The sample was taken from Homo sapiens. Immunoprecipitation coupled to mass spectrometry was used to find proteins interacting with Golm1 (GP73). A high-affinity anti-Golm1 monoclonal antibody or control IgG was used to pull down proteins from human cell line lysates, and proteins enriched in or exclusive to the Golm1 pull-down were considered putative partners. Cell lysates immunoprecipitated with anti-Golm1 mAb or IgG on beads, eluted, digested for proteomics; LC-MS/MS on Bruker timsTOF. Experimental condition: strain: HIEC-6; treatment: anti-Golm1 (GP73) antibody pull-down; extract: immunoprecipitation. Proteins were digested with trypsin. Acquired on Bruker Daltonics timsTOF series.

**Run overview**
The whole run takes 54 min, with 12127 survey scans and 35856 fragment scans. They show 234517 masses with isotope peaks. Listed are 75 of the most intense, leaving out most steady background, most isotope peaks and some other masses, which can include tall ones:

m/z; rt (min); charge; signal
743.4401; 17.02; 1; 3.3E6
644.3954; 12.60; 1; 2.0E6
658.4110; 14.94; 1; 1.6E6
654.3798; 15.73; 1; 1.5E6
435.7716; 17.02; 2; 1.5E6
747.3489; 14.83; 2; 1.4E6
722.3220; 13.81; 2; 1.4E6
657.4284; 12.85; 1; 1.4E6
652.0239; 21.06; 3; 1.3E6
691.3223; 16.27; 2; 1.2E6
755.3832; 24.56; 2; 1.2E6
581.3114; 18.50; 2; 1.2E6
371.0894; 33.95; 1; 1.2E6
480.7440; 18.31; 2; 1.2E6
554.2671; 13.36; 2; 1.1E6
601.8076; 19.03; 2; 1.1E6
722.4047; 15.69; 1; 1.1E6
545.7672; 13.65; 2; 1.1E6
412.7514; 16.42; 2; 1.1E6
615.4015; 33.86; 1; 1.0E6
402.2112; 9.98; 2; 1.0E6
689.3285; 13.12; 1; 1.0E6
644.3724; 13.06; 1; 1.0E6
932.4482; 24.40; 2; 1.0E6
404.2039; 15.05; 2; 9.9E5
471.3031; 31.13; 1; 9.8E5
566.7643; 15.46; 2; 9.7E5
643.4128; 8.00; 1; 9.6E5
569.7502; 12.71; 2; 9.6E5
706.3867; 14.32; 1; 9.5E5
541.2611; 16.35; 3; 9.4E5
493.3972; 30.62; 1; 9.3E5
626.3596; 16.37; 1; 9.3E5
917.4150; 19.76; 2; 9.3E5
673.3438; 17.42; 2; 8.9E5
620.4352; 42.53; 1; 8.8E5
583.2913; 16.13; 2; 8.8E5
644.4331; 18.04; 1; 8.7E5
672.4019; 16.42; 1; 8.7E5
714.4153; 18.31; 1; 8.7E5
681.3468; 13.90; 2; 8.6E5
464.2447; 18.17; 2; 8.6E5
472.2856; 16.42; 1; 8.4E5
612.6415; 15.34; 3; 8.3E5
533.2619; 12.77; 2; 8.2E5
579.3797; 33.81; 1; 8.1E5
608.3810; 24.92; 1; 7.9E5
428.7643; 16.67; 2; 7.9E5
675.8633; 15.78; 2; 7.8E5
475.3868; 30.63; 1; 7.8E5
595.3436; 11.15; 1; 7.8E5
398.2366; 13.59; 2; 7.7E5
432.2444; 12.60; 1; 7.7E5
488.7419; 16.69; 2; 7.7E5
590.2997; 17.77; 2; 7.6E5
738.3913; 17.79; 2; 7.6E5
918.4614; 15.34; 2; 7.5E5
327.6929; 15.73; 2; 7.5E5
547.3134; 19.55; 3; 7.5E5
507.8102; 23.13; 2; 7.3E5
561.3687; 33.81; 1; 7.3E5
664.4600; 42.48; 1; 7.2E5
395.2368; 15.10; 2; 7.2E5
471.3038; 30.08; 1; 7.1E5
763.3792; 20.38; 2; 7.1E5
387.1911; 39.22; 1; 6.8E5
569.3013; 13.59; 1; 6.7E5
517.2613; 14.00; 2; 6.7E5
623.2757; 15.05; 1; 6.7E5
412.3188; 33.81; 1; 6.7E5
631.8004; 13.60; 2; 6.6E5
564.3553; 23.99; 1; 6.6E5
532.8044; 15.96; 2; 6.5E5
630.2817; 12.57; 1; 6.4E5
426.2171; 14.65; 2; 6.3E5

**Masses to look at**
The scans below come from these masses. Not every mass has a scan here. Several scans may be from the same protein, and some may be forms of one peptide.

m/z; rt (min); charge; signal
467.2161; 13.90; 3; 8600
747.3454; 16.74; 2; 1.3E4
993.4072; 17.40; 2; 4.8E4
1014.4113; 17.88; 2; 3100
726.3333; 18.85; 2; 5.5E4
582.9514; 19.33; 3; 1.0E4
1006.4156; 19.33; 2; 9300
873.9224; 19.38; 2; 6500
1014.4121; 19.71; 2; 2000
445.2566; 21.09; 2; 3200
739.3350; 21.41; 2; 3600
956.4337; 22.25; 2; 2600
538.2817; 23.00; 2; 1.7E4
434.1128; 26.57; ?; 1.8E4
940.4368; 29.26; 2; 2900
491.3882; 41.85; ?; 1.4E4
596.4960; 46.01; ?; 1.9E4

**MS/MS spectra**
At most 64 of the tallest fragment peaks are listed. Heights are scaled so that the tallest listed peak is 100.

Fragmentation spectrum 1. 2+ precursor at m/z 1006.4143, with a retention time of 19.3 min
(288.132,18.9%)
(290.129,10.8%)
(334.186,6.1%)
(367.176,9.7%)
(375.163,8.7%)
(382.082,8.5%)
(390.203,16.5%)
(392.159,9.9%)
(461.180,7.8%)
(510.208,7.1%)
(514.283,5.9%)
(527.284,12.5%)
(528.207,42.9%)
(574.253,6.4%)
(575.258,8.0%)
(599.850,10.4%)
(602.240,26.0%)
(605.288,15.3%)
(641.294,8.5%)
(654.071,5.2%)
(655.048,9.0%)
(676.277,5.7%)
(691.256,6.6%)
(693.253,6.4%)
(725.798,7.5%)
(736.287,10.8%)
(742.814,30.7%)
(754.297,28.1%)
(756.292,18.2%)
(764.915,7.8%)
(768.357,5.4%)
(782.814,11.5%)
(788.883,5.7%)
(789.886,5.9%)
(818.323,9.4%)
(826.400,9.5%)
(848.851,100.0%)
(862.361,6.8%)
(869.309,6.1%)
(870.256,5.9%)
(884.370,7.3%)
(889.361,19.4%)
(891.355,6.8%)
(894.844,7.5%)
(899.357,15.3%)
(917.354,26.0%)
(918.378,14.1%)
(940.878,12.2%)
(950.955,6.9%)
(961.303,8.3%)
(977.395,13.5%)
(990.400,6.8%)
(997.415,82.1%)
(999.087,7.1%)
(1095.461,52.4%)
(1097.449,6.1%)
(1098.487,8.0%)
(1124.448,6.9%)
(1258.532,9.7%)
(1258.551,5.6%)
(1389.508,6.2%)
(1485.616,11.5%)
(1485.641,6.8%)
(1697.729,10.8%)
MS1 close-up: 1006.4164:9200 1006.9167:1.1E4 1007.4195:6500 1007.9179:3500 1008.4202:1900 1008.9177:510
Annotated peaks: y4 (390.203), y6 +SQ (605.288), y7 +Y (768.357), y10 +PDD (1095.461), y11 +Y (1258.532), y13²⁺ +PE (742.814), y15²⁺ +PD (848.851), b5 (528.207), b7 +PE (754.297), b8 +Y (917.354), b5-H2O (510.208), b7-H2O (736.287), b8-H2O (899.357), b12-H2O (1389.508), a3 (288.132), parent-H2O²⁺ (997.415), PDPEY internal (602.240)
ID: (+26)-MGTPDPEYPDDYSQGGTR
Estimated probability: 30%
Alternatives: none of these - 70%

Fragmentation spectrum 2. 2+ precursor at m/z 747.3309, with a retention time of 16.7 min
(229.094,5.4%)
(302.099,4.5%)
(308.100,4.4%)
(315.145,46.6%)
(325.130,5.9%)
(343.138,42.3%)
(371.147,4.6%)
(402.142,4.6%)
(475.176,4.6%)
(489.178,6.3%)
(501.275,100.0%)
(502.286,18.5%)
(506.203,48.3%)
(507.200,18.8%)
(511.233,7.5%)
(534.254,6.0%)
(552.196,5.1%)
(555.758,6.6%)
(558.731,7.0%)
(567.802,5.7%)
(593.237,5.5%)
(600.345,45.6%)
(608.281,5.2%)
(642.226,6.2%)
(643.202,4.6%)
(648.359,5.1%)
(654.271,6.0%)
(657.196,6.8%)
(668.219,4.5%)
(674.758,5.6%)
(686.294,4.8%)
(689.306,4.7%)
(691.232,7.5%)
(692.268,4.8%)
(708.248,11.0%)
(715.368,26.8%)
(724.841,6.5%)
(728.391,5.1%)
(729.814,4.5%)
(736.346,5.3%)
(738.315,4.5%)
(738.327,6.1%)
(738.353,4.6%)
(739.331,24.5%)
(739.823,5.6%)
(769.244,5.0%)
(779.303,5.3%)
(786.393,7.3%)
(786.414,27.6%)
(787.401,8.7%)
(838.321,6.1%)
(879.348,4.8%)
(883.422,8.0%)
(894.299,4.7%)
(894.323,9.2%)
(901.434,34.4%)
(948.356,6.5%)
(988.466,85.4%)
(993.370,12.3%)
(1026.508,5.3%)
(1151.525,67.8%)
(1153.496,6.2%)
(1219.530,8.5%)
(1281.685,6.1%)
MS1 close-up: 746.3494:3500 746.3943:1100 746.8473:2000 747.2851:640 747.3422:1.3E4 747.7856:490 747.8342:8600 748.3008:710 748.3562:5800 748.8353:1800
Annotated peaks: y5 (501.275), y6 +V (600.345), y7 +D (715.368), y8 +A (786.414), y9 +D (901.434), y10 +S (988.466), y11 +Y (1151.525), b2 +(ac)-NW (343.138), b3 +Y (506.203), b4 +S (593.237), b6 +DA (779.303), b7 +D (894.323), y9-H2O (883.422), b2-H2O (325.130), b3-NH3 (489.178), b5-NH3 (691.232), a2 (315.145), parent-H2O²⁺ (738.327), DAD internal (302.099)
ID: (ac)-NWYSDADVPASAR
Estimated probability: 80%
Alternatives: none of these - 20%

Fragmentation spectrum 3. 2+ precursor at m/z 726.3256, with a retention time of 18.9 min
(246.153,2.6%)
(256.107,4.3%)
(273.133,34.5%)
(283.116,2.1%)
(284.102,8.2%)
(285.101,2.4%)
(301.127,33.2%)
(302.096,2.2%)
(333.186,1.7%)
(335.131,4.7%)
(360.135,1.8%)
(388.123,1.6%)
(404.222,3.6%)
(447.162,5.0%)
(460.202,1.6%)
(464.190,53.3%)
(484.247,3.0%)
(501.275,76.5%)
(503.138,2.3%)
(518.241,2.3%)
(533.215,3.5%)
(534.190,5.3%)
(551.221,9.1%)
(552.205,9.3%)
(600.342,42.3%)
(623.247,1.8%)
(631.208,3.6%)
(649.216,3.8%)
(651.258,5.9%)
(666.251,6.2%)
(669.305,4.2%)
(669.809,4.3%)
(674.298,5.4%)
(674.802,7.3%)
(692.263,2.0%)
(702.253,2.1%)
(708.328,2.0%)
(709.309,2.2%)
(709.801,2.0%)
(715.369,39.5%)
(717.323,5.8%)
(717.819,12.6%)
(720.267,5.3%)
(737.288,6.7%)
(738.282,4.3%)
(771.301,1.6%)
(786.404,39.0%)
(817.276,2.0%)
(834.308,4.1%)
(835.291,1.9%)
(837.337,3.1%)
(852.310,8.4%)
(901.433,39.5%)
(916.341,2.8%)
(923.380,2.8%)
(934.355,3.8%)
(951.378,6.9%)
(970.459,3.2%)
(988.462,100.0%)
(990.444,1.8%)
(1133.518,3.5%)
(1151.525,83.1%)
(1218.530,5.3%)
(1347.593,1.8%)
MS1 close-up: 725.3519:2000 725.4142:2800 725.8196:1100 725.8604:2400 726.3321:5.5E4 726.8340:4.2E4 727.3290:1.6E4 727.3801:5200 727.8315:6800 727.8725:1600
Annotated peaks: y2 +AR (246.153), y3 +S (333.186), y4 +A (404.222), y5 +P (501.275), y6 +V (600.342), y7 +D (715.369), y8 +A (786.404), y9 +D (901.433), y10 +S (988.462), y11 +Y (1151.525), y12²⁺ +W (669.305), b2 +NW (301.127), b3 +Y (464.190), b4 +S (551.221), b5 +D (666.251), b6 +A (737.288), b7 +D (852.310), b8 +V (951.378), y5-NH3 (484.247), y10-H2O (970.459), y11-H2O (1133.518), b2-H2O (283.116), b2-NH3 (284.102), b3-NH3 (447.162), b4-H2O (533.215), b4-NH3 (534.190), b5-NH3 (649.216), b7-NH3 (835.291), b8-NH3 (934.355), a2 (273.133), a8 (923.380), parent-H2O²⁺ (717.323), parent-NH3²⁺ (717.819), DAD internal (302.096), WYSD internal (552.205), y12²⁺ iso1 (669.809)
ID: NWYSDADVPASAR
Estimated probability: 99%
Alternatives: none found

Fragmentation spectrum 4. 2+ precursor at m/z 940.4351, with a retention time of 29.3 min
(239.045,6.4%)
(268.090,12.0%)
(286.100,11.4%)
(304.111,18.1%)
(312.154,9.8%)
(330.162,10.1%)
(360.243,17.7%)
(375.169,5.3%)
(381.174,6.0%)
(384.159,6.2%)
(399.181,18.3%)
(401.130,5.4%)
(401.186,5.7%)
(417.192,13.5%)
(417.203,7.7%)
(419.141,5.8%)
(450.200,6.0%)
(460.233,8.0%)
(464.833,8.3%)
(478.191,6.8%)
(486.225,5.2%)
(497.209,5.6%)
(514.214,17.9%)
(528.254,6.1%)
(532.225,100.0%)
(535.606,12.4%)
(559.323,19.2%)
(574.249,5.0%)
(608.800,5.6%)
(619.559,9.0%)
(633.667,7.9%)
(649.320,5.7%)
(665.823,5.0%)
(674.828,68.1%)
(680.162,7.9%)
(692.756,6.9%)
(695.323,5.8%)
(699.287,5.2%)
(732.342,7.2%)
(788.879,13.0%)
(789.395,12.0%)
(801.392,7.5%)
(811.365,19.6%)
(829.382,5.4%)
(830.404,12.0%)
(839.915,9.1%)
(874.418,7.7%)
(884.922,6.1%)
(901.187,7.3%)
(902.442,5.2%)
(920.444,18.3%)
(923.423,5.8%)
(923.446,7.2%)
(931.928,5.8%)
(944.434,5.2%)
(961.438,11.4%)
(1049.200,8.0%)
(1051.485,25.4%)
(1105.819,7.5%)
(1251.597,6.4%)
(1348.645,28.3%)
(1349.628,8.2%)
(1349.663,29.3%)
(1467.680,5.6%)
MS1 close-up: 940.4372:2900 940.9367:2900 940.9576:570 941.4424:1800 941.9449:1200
Annotated peaks: y5 (559.323), y8 +EMT (920.444), y9 +M (1051.485), y11 +SL (1251.597), y12 +P (1348.645), y12²⁺ (674.828), y13²⁺ +D (732.342), y14²⁺ +L (788.879), b3 +DST (304.111), b4 +L (417.192), b5 +D (532.225), b8 +PSL (829.382), y8-H2O (902.442), y12-H2O²⁺ (665.823), y15-H2O²⁺ (830.404), y16-NH3²⁺ (874.418), b3-H2O (286.100), b4-H2O (399.181), b5-H2O (514.214), b8-H2O (811.365), a8 (801.392), parent-NH3²⁺ (931.928), TLD-H2O internal (312.154), TLD internal (330.162)
ID: DSTLDPSLMEMTEAALR
Estimated probability: 90%
Alternatives: none found

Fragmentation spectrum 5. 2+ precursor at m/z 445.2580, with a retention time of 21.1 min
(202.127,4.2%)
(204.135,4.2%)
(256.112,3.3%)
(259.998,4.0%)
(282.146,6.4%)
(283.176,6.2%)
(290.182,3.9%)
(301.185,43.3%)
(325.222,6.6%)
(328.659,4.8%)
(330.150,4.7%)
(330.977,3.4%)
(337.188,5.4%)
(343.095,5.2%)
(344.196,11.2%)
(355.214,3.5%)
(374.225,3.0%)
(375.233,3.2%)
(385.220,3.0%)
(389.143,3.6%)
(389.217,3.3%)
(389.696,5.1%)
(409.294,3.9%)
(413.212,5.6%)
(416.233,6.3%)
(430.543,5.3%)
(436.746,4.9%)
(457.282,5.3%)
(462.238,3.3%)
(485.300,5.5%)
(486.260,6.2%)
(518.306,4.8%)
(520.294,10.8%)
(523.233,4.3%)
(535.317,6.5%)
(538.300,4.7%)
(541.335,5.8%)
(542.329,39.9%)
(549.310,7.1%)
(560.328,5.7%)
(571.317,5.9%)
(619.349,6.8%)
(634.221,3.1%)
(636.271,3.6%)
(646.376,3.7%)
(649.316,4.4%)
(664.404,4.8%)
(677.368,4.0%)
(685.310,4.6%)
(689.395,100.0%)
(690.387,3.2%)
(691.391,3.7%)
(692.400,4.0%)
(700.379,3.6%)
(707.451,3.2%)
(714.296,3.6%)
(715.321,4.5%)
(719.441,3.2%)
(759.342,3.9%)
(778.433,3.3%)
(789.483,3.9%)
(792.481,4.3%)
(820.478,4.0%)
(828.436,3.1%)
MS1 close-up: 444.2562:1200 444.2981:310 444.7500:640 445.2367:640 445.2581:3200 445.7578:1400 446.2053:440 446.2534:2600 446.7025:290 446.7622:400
Annotated peaks: y2 +GK (204.135), y3 +P (301.185), y5 +LA (485.300), y6 +G (542.329), y7 +F (689.395), b5 (518.306), y3-H2O (283.176), b6-H2O (571.317), parent-NH3²⁺ (436.746), FGLA internal (389.217)
ID: SIFGLAPGK
Estimated probability: 99%
Alternatives: none found

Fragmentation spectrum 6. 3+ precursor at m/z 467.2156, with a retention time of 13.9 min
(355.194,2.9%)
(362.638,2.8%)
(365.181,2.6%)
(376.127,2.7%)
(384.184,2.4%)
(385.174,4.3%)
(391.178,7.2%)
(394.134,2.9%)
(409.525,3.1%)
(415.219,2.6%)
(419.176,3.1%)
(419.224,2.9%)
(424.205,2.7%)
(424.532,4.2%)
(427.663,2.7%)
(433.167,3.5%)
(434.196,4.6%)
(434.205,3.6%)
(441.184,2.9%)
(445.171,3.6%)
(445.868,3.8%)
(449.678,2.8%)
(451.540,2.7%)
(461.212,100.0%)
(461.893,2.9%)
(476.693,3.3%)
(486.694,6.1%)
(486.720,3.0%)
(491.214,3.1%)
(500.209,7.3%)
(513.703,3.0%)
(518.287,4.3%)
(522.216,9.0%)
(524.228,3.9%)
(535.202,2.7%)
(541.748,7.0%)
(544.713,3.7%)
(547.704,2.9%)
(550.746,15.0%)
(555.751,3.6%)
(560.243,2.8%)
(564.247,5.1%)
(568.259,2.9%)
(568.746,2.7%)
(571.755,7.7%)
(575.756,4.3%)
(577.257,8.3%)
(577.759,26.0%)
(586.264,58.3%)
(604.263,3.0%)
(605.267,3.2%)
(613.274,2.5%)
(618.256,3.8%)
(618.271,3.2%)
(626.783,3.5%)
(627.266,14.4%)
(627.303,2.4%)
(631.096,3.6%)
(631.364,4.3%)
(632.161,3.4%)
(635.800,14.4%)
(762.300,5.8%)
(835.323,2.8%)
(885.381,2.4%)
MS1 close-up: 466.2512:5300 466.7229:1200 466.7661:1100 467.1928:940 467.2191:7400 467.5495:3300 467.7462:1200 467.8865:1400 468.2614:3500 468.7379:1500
Annotated peaks: none made
ID: no confident match

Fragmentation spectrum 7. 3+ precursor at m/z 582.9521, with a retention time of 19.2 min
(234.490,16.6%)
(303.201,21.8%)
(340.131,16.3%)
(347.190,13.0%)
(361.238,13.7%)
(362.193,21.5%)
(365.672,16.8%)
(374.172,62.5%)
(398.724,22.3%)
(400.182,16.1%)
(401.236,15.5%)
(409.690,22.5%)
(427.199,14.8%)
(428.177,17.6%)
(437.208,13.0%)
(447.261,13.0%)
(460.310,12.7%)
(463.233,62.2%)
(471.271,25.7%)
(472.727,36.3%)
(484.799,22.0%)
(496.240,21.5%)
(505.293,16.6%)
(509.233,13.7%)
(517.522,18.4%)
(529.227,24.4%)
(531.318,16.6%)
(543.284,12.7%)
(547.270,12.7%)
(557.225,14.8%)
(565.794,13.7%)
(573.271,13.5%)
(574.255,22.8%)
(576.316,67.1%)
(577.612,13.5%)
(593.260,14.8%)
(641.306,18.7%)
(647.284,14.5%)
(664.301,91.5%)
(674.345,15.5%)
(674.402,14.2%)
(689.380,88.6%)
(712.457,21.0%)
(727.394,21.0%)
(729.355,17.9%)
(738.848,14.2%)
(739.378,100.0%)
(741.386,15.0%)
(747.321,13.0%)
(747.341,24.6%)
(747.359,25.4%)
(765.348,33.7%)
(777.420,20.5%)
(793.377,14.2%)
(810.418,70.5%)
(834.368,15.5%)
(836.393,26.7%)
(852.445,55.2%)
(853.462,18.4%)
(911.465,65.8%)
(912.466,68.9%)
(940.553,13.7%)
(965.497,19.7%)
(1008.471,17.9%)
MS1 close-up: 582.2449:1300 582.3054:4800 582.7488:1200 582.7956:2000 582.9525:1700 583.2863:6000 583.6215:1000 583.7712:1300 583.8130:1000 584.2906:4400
Annotated peaks: y3 +GVK (303.201), y4 +C(cam) (463.233), y5 +L (576.316), y6 +Y (739.378), y7 +A (810.418), y8 +T (911.465), b6 (593.260), b7 +A (664.301), b8 +T (765.348), b9 +A (836.393), b11 +TA (1008.471), y7-NH3 (793.377), y13-NH3²⁺ (641.306), y15-NH3²⁺ (747.359), b8-H2O (747.341), b8-H2O²⁺ (374.172), b9-H2O²⁺ (409.690), PDSGA internal (428.177), PDSGAT internal (529.227), y8 iso1 (912.466)
ID: HVPDSGATATAYLC(cam)GVK
Estimated probability: 99%
Alternatives: none found

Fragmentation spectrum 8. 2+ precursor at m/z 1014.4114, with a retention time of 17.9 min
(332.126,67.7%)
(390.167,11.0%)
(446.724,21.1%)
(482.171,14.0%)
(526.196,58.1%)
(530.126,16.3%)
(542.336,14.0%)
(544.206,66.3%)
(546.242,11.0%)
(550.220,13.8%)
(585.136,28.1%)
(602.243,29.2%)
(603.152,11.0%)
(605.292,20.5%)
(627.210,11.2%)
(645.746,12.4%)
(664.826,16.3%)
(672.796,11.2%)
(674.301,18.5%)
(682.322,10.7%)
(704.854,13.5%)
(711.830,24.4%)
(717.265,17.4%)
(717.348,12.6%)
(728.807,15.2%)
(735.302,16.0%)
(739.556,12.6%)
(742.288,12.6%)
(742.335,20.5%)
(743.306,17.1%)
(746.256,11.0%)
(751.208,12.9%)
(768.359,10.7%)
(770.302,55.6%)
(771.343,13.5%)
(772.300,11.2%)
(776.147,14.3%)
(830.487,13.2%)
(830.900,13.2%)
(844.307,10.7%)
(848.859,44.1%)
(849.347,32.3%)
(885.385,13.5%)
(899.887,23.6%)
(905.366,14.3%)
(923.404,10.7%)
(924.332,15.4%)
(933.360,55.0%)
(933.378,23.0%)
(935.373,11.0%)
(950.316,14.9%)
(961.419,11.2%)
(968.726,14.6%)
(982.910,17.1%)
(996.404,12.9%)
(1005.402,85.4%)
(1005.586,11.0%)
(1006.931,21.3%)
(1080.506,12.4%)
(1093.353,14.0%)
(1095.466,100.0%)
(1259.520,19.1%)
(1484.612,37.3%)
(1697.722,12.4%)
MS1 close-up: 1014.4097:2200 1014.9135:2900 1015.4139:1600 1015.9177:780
Annotated peaks: y6 (605.292), y7 +Y (768.359), y10 +PDD (1095.466), y13 +PEY (1484.612), y15²⁺ +PD (848.859), b3 +(ac)-MGT (332.126), b5 +PD (544.206), b7 +PE (770.302), b8 +Y (933.360), b5-H2O (526.196), a8 (905.366), parent-H2O²⁺ (1005.402), PDPEY internal (602.243), PEYPDD internal (717.265)
ID: (ac)-MGTPDPEYPDDYSQGGTR
Estimated probability: 40%
Alternatives: none of these - 60%

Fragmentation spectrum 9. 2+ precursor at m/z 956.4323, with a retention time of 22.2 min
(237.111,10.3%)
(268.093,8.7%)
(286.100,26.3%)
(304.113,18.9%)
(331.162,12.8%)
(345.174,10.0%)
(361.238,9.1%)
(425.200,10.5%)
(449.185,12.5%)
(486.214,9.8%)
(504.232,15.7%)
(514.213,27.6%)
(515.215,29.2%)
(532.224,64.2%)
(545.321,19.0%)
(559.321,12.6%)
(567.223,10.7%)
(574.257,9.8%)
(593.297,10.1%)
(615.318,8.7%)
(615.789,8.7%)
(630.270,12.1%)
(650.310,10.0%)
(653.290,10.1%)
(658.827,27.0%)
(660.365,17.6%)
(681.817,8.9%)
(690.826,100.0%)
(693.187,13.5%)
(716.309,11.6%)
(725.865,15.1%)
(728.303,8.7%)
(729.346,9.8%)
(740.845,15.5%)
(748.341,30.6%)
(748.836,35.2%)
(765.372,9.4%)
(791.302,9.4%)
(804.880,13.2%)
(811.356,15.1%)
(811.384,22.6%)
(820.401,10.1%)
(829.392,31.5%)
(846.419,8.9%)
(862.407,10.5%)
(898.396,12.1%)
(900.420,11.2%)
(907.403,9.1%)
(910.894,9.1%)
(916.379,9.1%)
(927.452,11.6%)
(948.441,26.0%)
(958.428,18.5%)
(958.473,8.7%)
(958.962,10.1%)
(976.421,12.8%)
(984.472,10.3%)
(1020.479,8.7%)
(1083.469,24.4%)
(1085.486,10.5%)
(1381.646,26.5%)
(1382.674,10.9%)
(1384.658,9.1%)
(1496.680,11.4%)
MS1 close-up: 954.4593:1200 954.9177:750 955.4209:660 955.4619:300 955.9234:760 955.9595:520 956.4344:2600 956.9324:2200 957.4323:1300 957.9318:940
Compared with scan 4, this peptide measures about 31.99 Da heavier. The peaks in common include scan 4's b3, b5, b8 and y5. Moved by the same mass, divided by the ion's charge: scan 4's y9 to 1083.469, y12²⁺ to 690.826, y13²⁺ to 748.341, y14²⁺ to 804.880.
Annotated peaks: y5 (559.321), y6 +T (660.365), y9 +M(ox)EM(ox) (1083.469), y12²⁺ +PSL (690.826), y13²⁺ +D (748.341), y14²⁺ +L (804.880), b3 +DST (304.113), b5 +LD (532.224), b7 +PS (716.309), b8 +L (829.392), b9 +M(ox) (976.421), y12-CH4SO²⁺ (658.827), y12-H2O²⁺ (681.817), b3-H2O (286.100), b5-H2O (514.213), b8-H2O (811.384), a5 (504.232), y13²⁺ iso1 (748.836)
ID: DSTLDPSLM(ox)EM(ox)TEAALR
Estimated probability: 99%
Alternatives: none found

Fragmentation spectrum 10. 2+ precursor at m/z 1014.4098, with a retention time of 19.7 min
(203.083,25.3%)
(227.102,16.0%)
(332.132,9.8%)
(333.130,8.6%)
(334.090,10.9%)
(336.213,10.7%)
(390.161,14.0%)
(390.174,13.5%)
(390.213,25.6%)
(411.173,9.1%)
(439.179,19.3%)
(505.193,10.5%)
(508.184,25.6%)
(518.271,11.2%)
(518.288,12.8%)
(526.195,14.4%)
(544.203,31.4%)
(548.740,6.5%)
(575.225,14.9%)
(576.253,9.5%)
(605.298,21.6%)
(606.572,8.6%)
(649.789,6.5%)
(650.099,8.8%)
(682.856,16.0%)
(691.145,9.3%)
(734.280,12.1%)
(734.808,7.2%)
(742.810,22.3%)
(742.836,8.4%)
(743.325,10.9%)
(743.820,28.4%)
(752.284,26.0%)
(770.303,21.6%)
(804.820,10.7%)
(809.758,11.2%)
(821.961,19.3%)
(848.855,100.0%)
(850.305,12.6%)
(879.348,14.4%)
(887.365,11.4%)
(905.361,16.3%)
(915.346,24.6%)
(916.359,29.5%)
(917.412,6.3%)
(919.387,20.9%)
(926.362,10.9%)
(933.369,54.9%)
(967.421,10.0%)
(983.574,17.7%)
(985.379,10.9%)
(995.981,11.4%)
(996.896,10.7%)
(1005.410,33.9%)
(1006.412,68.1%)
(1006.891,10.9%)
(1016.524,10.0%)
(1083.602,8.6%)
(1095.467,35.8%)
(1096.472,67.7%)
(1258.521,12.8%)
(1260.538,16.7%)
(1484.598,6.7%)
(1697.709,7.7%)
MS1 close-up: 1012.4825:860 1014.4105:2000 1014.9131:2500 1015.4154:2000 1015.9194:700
Annotated peaks: y4 (390.213), y5 +Q (518.271), y6 +S (605.298), y10 (1095.467), y11 +Y (1258.521), y13²⁺ +PE (742.810), y15²⁺ +PD (848.855), b3 +(ac)-MGT (332.132), b5 +PD (544.203), b7 +PE (770.303), b8 +Y (933.369), y17-NH3²⁺ (919.387), b4-H2O (411.173), b5-H2O (526.195), b7-H2O (752.284), b8-H2O (915.346), a2 (203.083), parent-H2O²⁺ (1005.410), PE internal (227.102), PDPE internal (439.179), DPEY internal (505.193)
ID: (ac)-MGTPDPEYPDDYSQGGTR
Estimated probability: 35%
Alternatives: none of these - 65%

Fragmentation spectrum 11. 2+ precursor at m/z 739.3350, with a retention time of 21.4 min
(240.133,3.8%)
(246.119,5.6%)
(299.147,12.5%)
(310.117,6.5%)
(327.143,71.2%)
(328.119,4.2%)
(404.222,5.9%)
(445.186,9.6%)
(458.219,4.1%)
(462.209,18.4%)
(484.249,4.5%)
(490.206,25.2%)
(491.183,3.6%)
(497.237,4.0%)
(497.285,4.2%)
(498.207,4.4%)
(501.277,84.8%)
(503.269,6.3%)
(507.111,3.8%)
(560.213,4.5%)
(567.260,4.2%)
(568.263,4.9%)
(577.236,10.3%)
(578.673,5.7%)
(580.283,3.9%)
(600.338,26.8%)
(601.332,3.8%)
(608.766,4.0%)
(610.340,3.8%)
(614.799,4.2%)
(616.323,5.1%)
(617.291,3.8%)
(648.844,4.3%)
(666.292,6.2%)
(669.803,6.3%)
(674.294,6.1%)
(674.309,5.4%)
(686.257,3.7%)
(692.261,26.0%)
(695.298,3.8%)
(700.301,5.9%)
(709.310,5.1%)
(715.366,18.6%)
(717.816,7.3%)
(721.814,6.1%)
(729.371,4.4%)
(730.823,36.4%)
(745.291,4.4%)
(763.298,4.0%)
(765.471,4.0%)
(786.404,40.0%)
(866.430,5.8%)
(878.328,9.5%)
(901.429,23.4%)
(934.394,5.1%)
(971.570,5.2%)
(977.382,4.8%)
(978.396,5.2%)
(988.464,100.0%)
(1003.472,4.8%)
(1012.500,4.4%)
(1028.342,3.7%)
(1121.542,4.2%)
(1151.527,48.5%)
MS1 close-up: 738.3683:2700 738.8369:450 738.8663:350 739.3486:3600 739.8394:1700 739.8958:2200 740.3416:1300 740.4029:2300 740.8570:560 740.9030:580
Relative to scan 3, the neutral mass is about 26.02 Da heavier. Recurring here: that scan's y4, y5, y6, y7, y8, y9, y10 and y11. Shifted by that mass: that scan's b2 to 327.143, b3 to 490.206, b4 to 577.236, b5 to 692.261, b6 to 763.298.
Annotated peaks: y4 (404.222), y5 +P (501.277), y6 +V (600.338), y7 +D (715.366), y8 +A (786.404), y9 +D (901.429), y10 +S (988.464), y11 +Y (1151.527), b2 +(+26)-NW (327.143), b3 +Y (490.206), b4 +S (577.236), b5 +D (692.261), b6 +A (763.298), b7 +D (878.328), b8 +V (977.382), y5-NH3 (484.249), y11-H2O²⁺ (567.260), b2-NH3 (310.117), b4-NH3 (560.213), b6-H2O (745.291), a2 (299.147), a3 (462.209), parent-NH3²⁺ (730.823)
ID: (+26)-NWYSDADVPASAR
Estimated probability: 80%
Alternatives: none of these - 20%

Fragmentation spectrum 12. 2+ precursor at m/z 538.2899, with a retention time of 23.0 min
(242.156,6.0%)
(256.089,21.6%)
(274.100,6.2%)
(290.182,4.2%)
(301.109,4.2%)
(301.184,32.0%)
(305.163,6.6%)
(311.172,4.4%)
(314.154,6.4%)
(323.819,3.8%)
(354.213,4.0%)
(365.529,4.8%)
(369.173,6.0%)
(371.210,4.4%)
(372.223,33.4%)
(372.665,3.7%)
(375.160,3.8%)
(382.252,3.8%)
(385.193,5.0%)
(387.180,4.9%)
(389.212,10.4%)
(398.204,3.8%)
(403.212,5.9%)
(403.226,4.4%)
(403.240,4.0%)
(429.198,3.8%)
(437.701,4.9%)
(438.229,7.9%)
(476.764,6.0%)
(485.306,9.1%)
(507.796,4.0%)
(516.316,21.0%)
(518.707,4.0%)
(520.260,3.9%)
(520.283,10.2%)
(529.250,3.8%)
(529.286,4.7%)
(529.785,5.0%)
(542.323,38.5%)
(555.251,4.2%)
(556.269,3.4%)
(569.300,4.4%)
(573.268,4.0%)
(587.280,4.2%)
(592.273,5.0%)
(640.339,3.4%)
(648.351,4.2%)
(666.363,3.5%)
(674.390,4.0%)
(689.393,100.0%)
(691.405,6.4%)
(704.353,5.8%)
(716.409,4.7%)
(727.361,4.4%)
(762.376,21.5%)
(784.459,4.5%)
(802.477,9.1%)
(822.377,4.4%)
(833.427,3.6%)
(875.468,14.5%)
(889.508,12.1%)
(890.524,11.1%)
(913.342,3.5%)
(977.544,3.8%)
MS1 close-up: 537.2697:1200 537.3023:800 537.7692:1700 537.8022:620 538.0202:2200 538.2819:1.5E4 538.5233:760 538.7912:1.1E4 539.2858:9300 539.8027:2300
Against scan 5, this peptide measures about 186.06 Da heavier. The peaks in common include that scan's y3, y5, y6 and y7. Moved by the same mass: scan 5's b5 to 704.353 (b7 here).
Annotated peaks: y3 +PGK (301.184), y4 +A (372.223), y5 +L (485.306), y6 +G (542.323), y7 +F (689.393), y8 +I (802.477), y9 +S (889.508), b3 +(ac)-GSS (274.100), b4 +I (387.180), b7 +FGL (704.353), y4-H2O (354.213), b3-H2O (256.089), b4-H2O (369.173), b6-H2O (573.268), parent-H2O²⁺ (529.286), parent-NH3²⁺ (529.785), FGLA internal (389.212)
ID: (ac)-GSSIFGLAPGK
Estimated probability: 85%
Alternatives: none of these - 15%

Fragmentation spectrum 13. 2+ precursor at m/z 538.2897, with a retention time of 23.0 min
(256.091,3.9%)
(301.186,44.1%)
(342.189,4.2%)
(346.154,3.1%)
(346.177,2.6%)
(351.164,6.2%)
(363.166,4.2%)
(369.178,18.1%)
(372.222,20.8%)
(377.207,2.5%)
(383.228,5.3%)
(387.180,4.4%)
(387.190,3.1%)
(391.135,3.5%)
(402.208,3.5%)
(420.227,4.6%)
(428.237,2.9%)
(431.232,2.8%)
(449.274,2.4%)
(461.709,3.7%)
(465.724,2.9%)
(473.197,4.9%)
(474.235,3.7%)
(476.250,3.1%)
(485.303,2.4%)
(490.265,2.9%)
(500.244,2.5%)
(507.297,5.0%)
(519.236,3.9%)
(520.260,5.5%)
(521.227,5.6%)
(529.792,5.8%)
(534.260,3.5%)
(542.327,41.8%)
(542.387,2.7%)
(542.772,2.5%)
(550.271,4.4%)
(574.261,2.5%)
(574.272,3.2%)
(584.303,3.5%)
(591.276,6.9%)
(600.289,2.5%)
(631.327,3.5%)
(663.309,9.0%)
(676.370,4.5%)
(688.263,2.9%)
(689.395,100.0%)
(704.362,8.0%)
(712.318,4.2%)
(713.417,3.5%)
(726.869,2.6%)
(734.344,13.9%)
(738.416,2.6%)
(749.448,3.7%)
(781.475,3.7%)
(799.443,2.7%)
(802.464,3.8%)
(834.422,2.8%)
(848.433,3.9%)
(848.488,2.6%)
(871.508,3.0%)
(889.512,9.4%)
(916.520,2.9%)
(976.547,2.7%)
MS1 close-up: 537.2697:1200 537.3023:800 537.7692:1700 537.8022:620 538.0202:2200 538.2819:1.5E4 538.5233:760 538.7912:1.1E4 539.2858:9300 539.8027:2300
The same precursor as scan 12 and at about the same time. The peaks in common include scan 12's b4, b7, y3, y4, y5, y6, y7 and y9.
Annotated peaks: y3 +PGK (301.186), y4 +A (372.222), y5 +L (485.303), y6 +G (542.327), y7 +F (689.395), y9 +SI (889.512), y10 +S (976.547), b4 (387.190), b5 +F (534.260), b6 +G (591.276), b7 +L (704.362), y9-H2O (871.508), b3-H2O (256.091), b4-H2O (369.178)
ID: (ac)-GSSIFGLAPGK
Estimated probability: 85%
Alternatives: none of these - 15%

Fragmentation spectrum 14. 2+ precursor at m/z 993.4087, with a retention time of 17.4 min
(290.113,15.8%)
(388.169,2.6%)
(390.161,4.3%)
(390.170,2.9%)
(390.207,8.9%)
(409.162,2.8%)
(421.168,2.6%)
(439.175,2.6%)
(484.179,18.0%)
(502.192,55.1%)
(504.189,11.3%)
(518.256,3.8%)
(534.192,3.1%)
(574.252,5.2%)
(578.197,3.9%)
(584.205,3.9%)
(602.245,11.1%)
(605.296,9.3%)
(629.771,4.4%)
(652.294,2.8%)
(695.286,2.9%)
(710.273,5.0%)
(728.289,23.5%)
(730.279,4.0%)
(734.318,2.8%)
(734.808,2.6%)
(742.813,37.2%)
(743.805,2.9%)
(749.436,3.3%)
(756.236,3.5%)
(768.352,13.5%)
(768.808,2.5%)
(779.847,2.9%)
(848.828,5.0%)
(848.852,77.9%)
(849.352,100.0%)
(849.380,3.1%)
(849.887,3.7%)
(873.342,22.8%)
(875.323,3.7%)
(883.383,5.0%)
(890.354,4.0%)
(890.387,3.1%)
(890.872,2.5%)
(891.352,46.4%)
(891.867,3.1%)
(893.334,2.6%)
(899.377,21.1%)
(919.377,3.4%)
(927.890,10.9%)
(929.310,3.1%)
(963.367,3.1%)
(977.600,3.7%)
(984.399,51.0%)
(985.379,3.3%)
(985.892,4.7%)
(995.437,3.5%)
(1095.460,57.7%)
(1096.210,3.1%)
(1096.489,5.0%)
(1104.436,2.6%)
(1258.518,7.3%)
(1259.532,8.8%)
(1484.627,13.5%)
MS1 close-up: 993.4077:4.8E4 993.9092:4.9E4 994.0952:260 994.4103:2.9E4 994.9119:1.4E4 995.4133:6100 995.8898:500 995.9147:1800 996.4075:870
Annotated peaks: y4 (390.207), y5 +Q (518.256), y6 +S (605.296), y7 +Y (768.352), y8 +D (883.383), y10 +PD (1095.460), y11 +Y (1258.518), y11²⁺ (629.771), y13 +PE (1484.627), y13²⁺ (742.813), y15²⁺ +PD (848.852), y16²⁺ +T (899.377), y17²⁺ +G (927.890), b3 +MGT (290.113), b5 +PD (502.192), b7 +PE (728.289), b8 +Y (891.352), y16-NH3²⁺ (890.872), y17-NH3²⁺ (919.377), b5-H2O (484.179), b7-H2O (710.273), b8-H2O (873.342), parent-H2O²⁺ (984.399), PEY internal (390.161), PDPEY internal (602.245), y15²⁺ iso1 (849.352), y11 iso1 (1259.532)
ID: MGTPDPEYPDDYSQGGTR
Estimated probability: 99%
Alternatives: none found

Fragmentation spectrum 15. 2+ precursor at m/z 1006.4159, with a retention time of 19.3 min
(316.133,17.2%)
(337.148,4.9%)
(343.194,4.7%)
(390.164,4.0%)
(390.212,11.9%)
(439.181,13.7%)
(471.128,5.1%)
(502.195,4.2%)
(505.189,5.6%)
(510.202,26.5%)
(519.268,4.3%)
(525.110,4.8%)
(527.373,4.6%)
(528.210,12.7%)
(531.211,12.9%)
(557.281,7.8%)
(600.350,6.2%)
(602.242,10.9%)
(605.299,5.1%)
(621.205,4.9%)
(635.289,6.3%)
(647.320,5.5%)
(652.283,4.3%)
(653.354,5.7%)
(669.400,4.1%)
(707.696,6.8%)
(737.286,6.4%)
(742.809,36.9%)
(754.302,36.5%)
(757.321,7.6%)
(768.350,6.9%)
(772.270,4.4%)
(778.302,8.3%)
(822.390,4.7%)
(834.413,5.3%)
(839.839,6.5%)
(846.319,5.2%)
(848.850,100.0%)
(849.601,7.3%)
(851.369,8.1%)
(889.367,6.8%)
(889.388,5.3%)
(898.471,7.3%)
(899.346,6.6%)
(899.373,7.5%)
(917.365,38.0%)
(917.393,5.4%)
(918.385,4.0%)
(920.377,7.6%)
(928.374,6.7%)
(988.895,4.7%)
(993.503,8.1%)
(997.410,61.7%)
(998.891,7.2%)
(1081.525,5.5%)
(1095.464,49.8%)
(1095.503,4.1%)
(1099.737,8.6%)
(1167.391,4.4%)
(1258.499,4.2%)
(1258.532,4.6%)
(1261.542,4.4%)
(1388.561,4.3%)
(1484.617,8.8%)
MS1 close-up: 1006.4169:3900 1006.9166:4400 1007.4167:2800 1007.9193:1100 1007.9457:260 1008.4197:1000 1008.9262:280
Annotated peaks: y4 (390.212), y6 +SQ (605.299), y7 +Y (768.350), y10 +PDD (1095.464), y11 +Y (1258.532), y13 +PE (1484.617), y13²⁺ (742.809), y15²⁺ +PD (848.850), y16²⁺ +T (899.373), b3 +(+26)-MGT (316.133), b5 +PD (528.210), b7 +PE (754.302), b8 +Y (917.365), y15-H2O²⁺ (839.839), b5-H2O (510.202), b8-H2O (899.346), a8 (889.367), parent-H2O²⁺ (997.410), PEY internal (390.164), PDPE internal (439.181), DPEY internal (505.189), PDPEY internal (602.242)
ID: (+26)-MGTPDPEYPDDYSQGGTR
Estimated probability: 30%
Alternatives: none of these - 70%

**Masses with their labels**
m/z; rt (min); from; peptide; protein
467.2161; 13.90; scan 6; no label; -
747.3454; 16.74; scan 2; (ac)-NWYSDADVPASAR (uncertain); ALPP (or a close relative), if the peptide is right
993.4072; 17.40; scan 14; MGTPDPEYPDDYSQGGTR; ALPP (or a close relative)
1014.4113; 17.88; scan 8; (ac)-MGTPDPEYPDDYSQGGTR (only a guess); ALPP (or a close relative), if the peptide is right
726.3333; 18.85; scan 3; NWYSDADVPASAR; ALPP (or a close relative)
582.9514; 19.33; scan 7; HVPDSGATATAYLC(cam)GVK; ALPP (or a close relative)
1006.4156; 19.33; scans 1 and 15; (+26)-MGTPDPEYPDDYSQGGTR (only a guess); ALPP (or a close relative), if the peptide is right
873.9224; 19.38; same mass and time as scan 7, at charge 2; HVPDSGATATAYLC(cam)GVK; ALPP (or a close relative)
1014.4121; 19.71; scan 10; (ac)-MGTPDPEYPDDYSQGGTR (only a guess); ALPP (or a close relative), if the peptide is right
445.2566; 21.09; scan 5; SIFGLAPGK; ALPP (or a close relative)
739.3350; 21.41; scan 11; (+26)-NWYSDADVPASAR (uncertain); ALPP (or a close relative), if the peptide is right
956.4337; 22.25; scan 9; DSTLDPSLM(ox)EM(ox)TEAALR; ALPP
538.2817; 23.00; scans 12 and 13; (ac)-GSSIFGLAPGK; ALPP (or a close relative)
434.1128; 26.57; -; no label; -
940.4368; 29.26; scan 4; DSTLDPSLMEMTEAALR; ALPP
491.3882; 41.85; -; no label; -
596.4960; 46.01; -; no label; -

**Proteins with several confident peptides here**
- Scans 3, 4, 5, 7, 9, 12, 13 and 14: 6 peptides of Alkaline phosphatase, placental type (ALPP, P05187). These scans cover residues 110-126, 189-201, 232-249, 303-319 and 393-403 of its 535 residues. 5 of the peptides could also come from a close relative. Scans 1, 2, 8, 10, 11 and 15 may belong here too.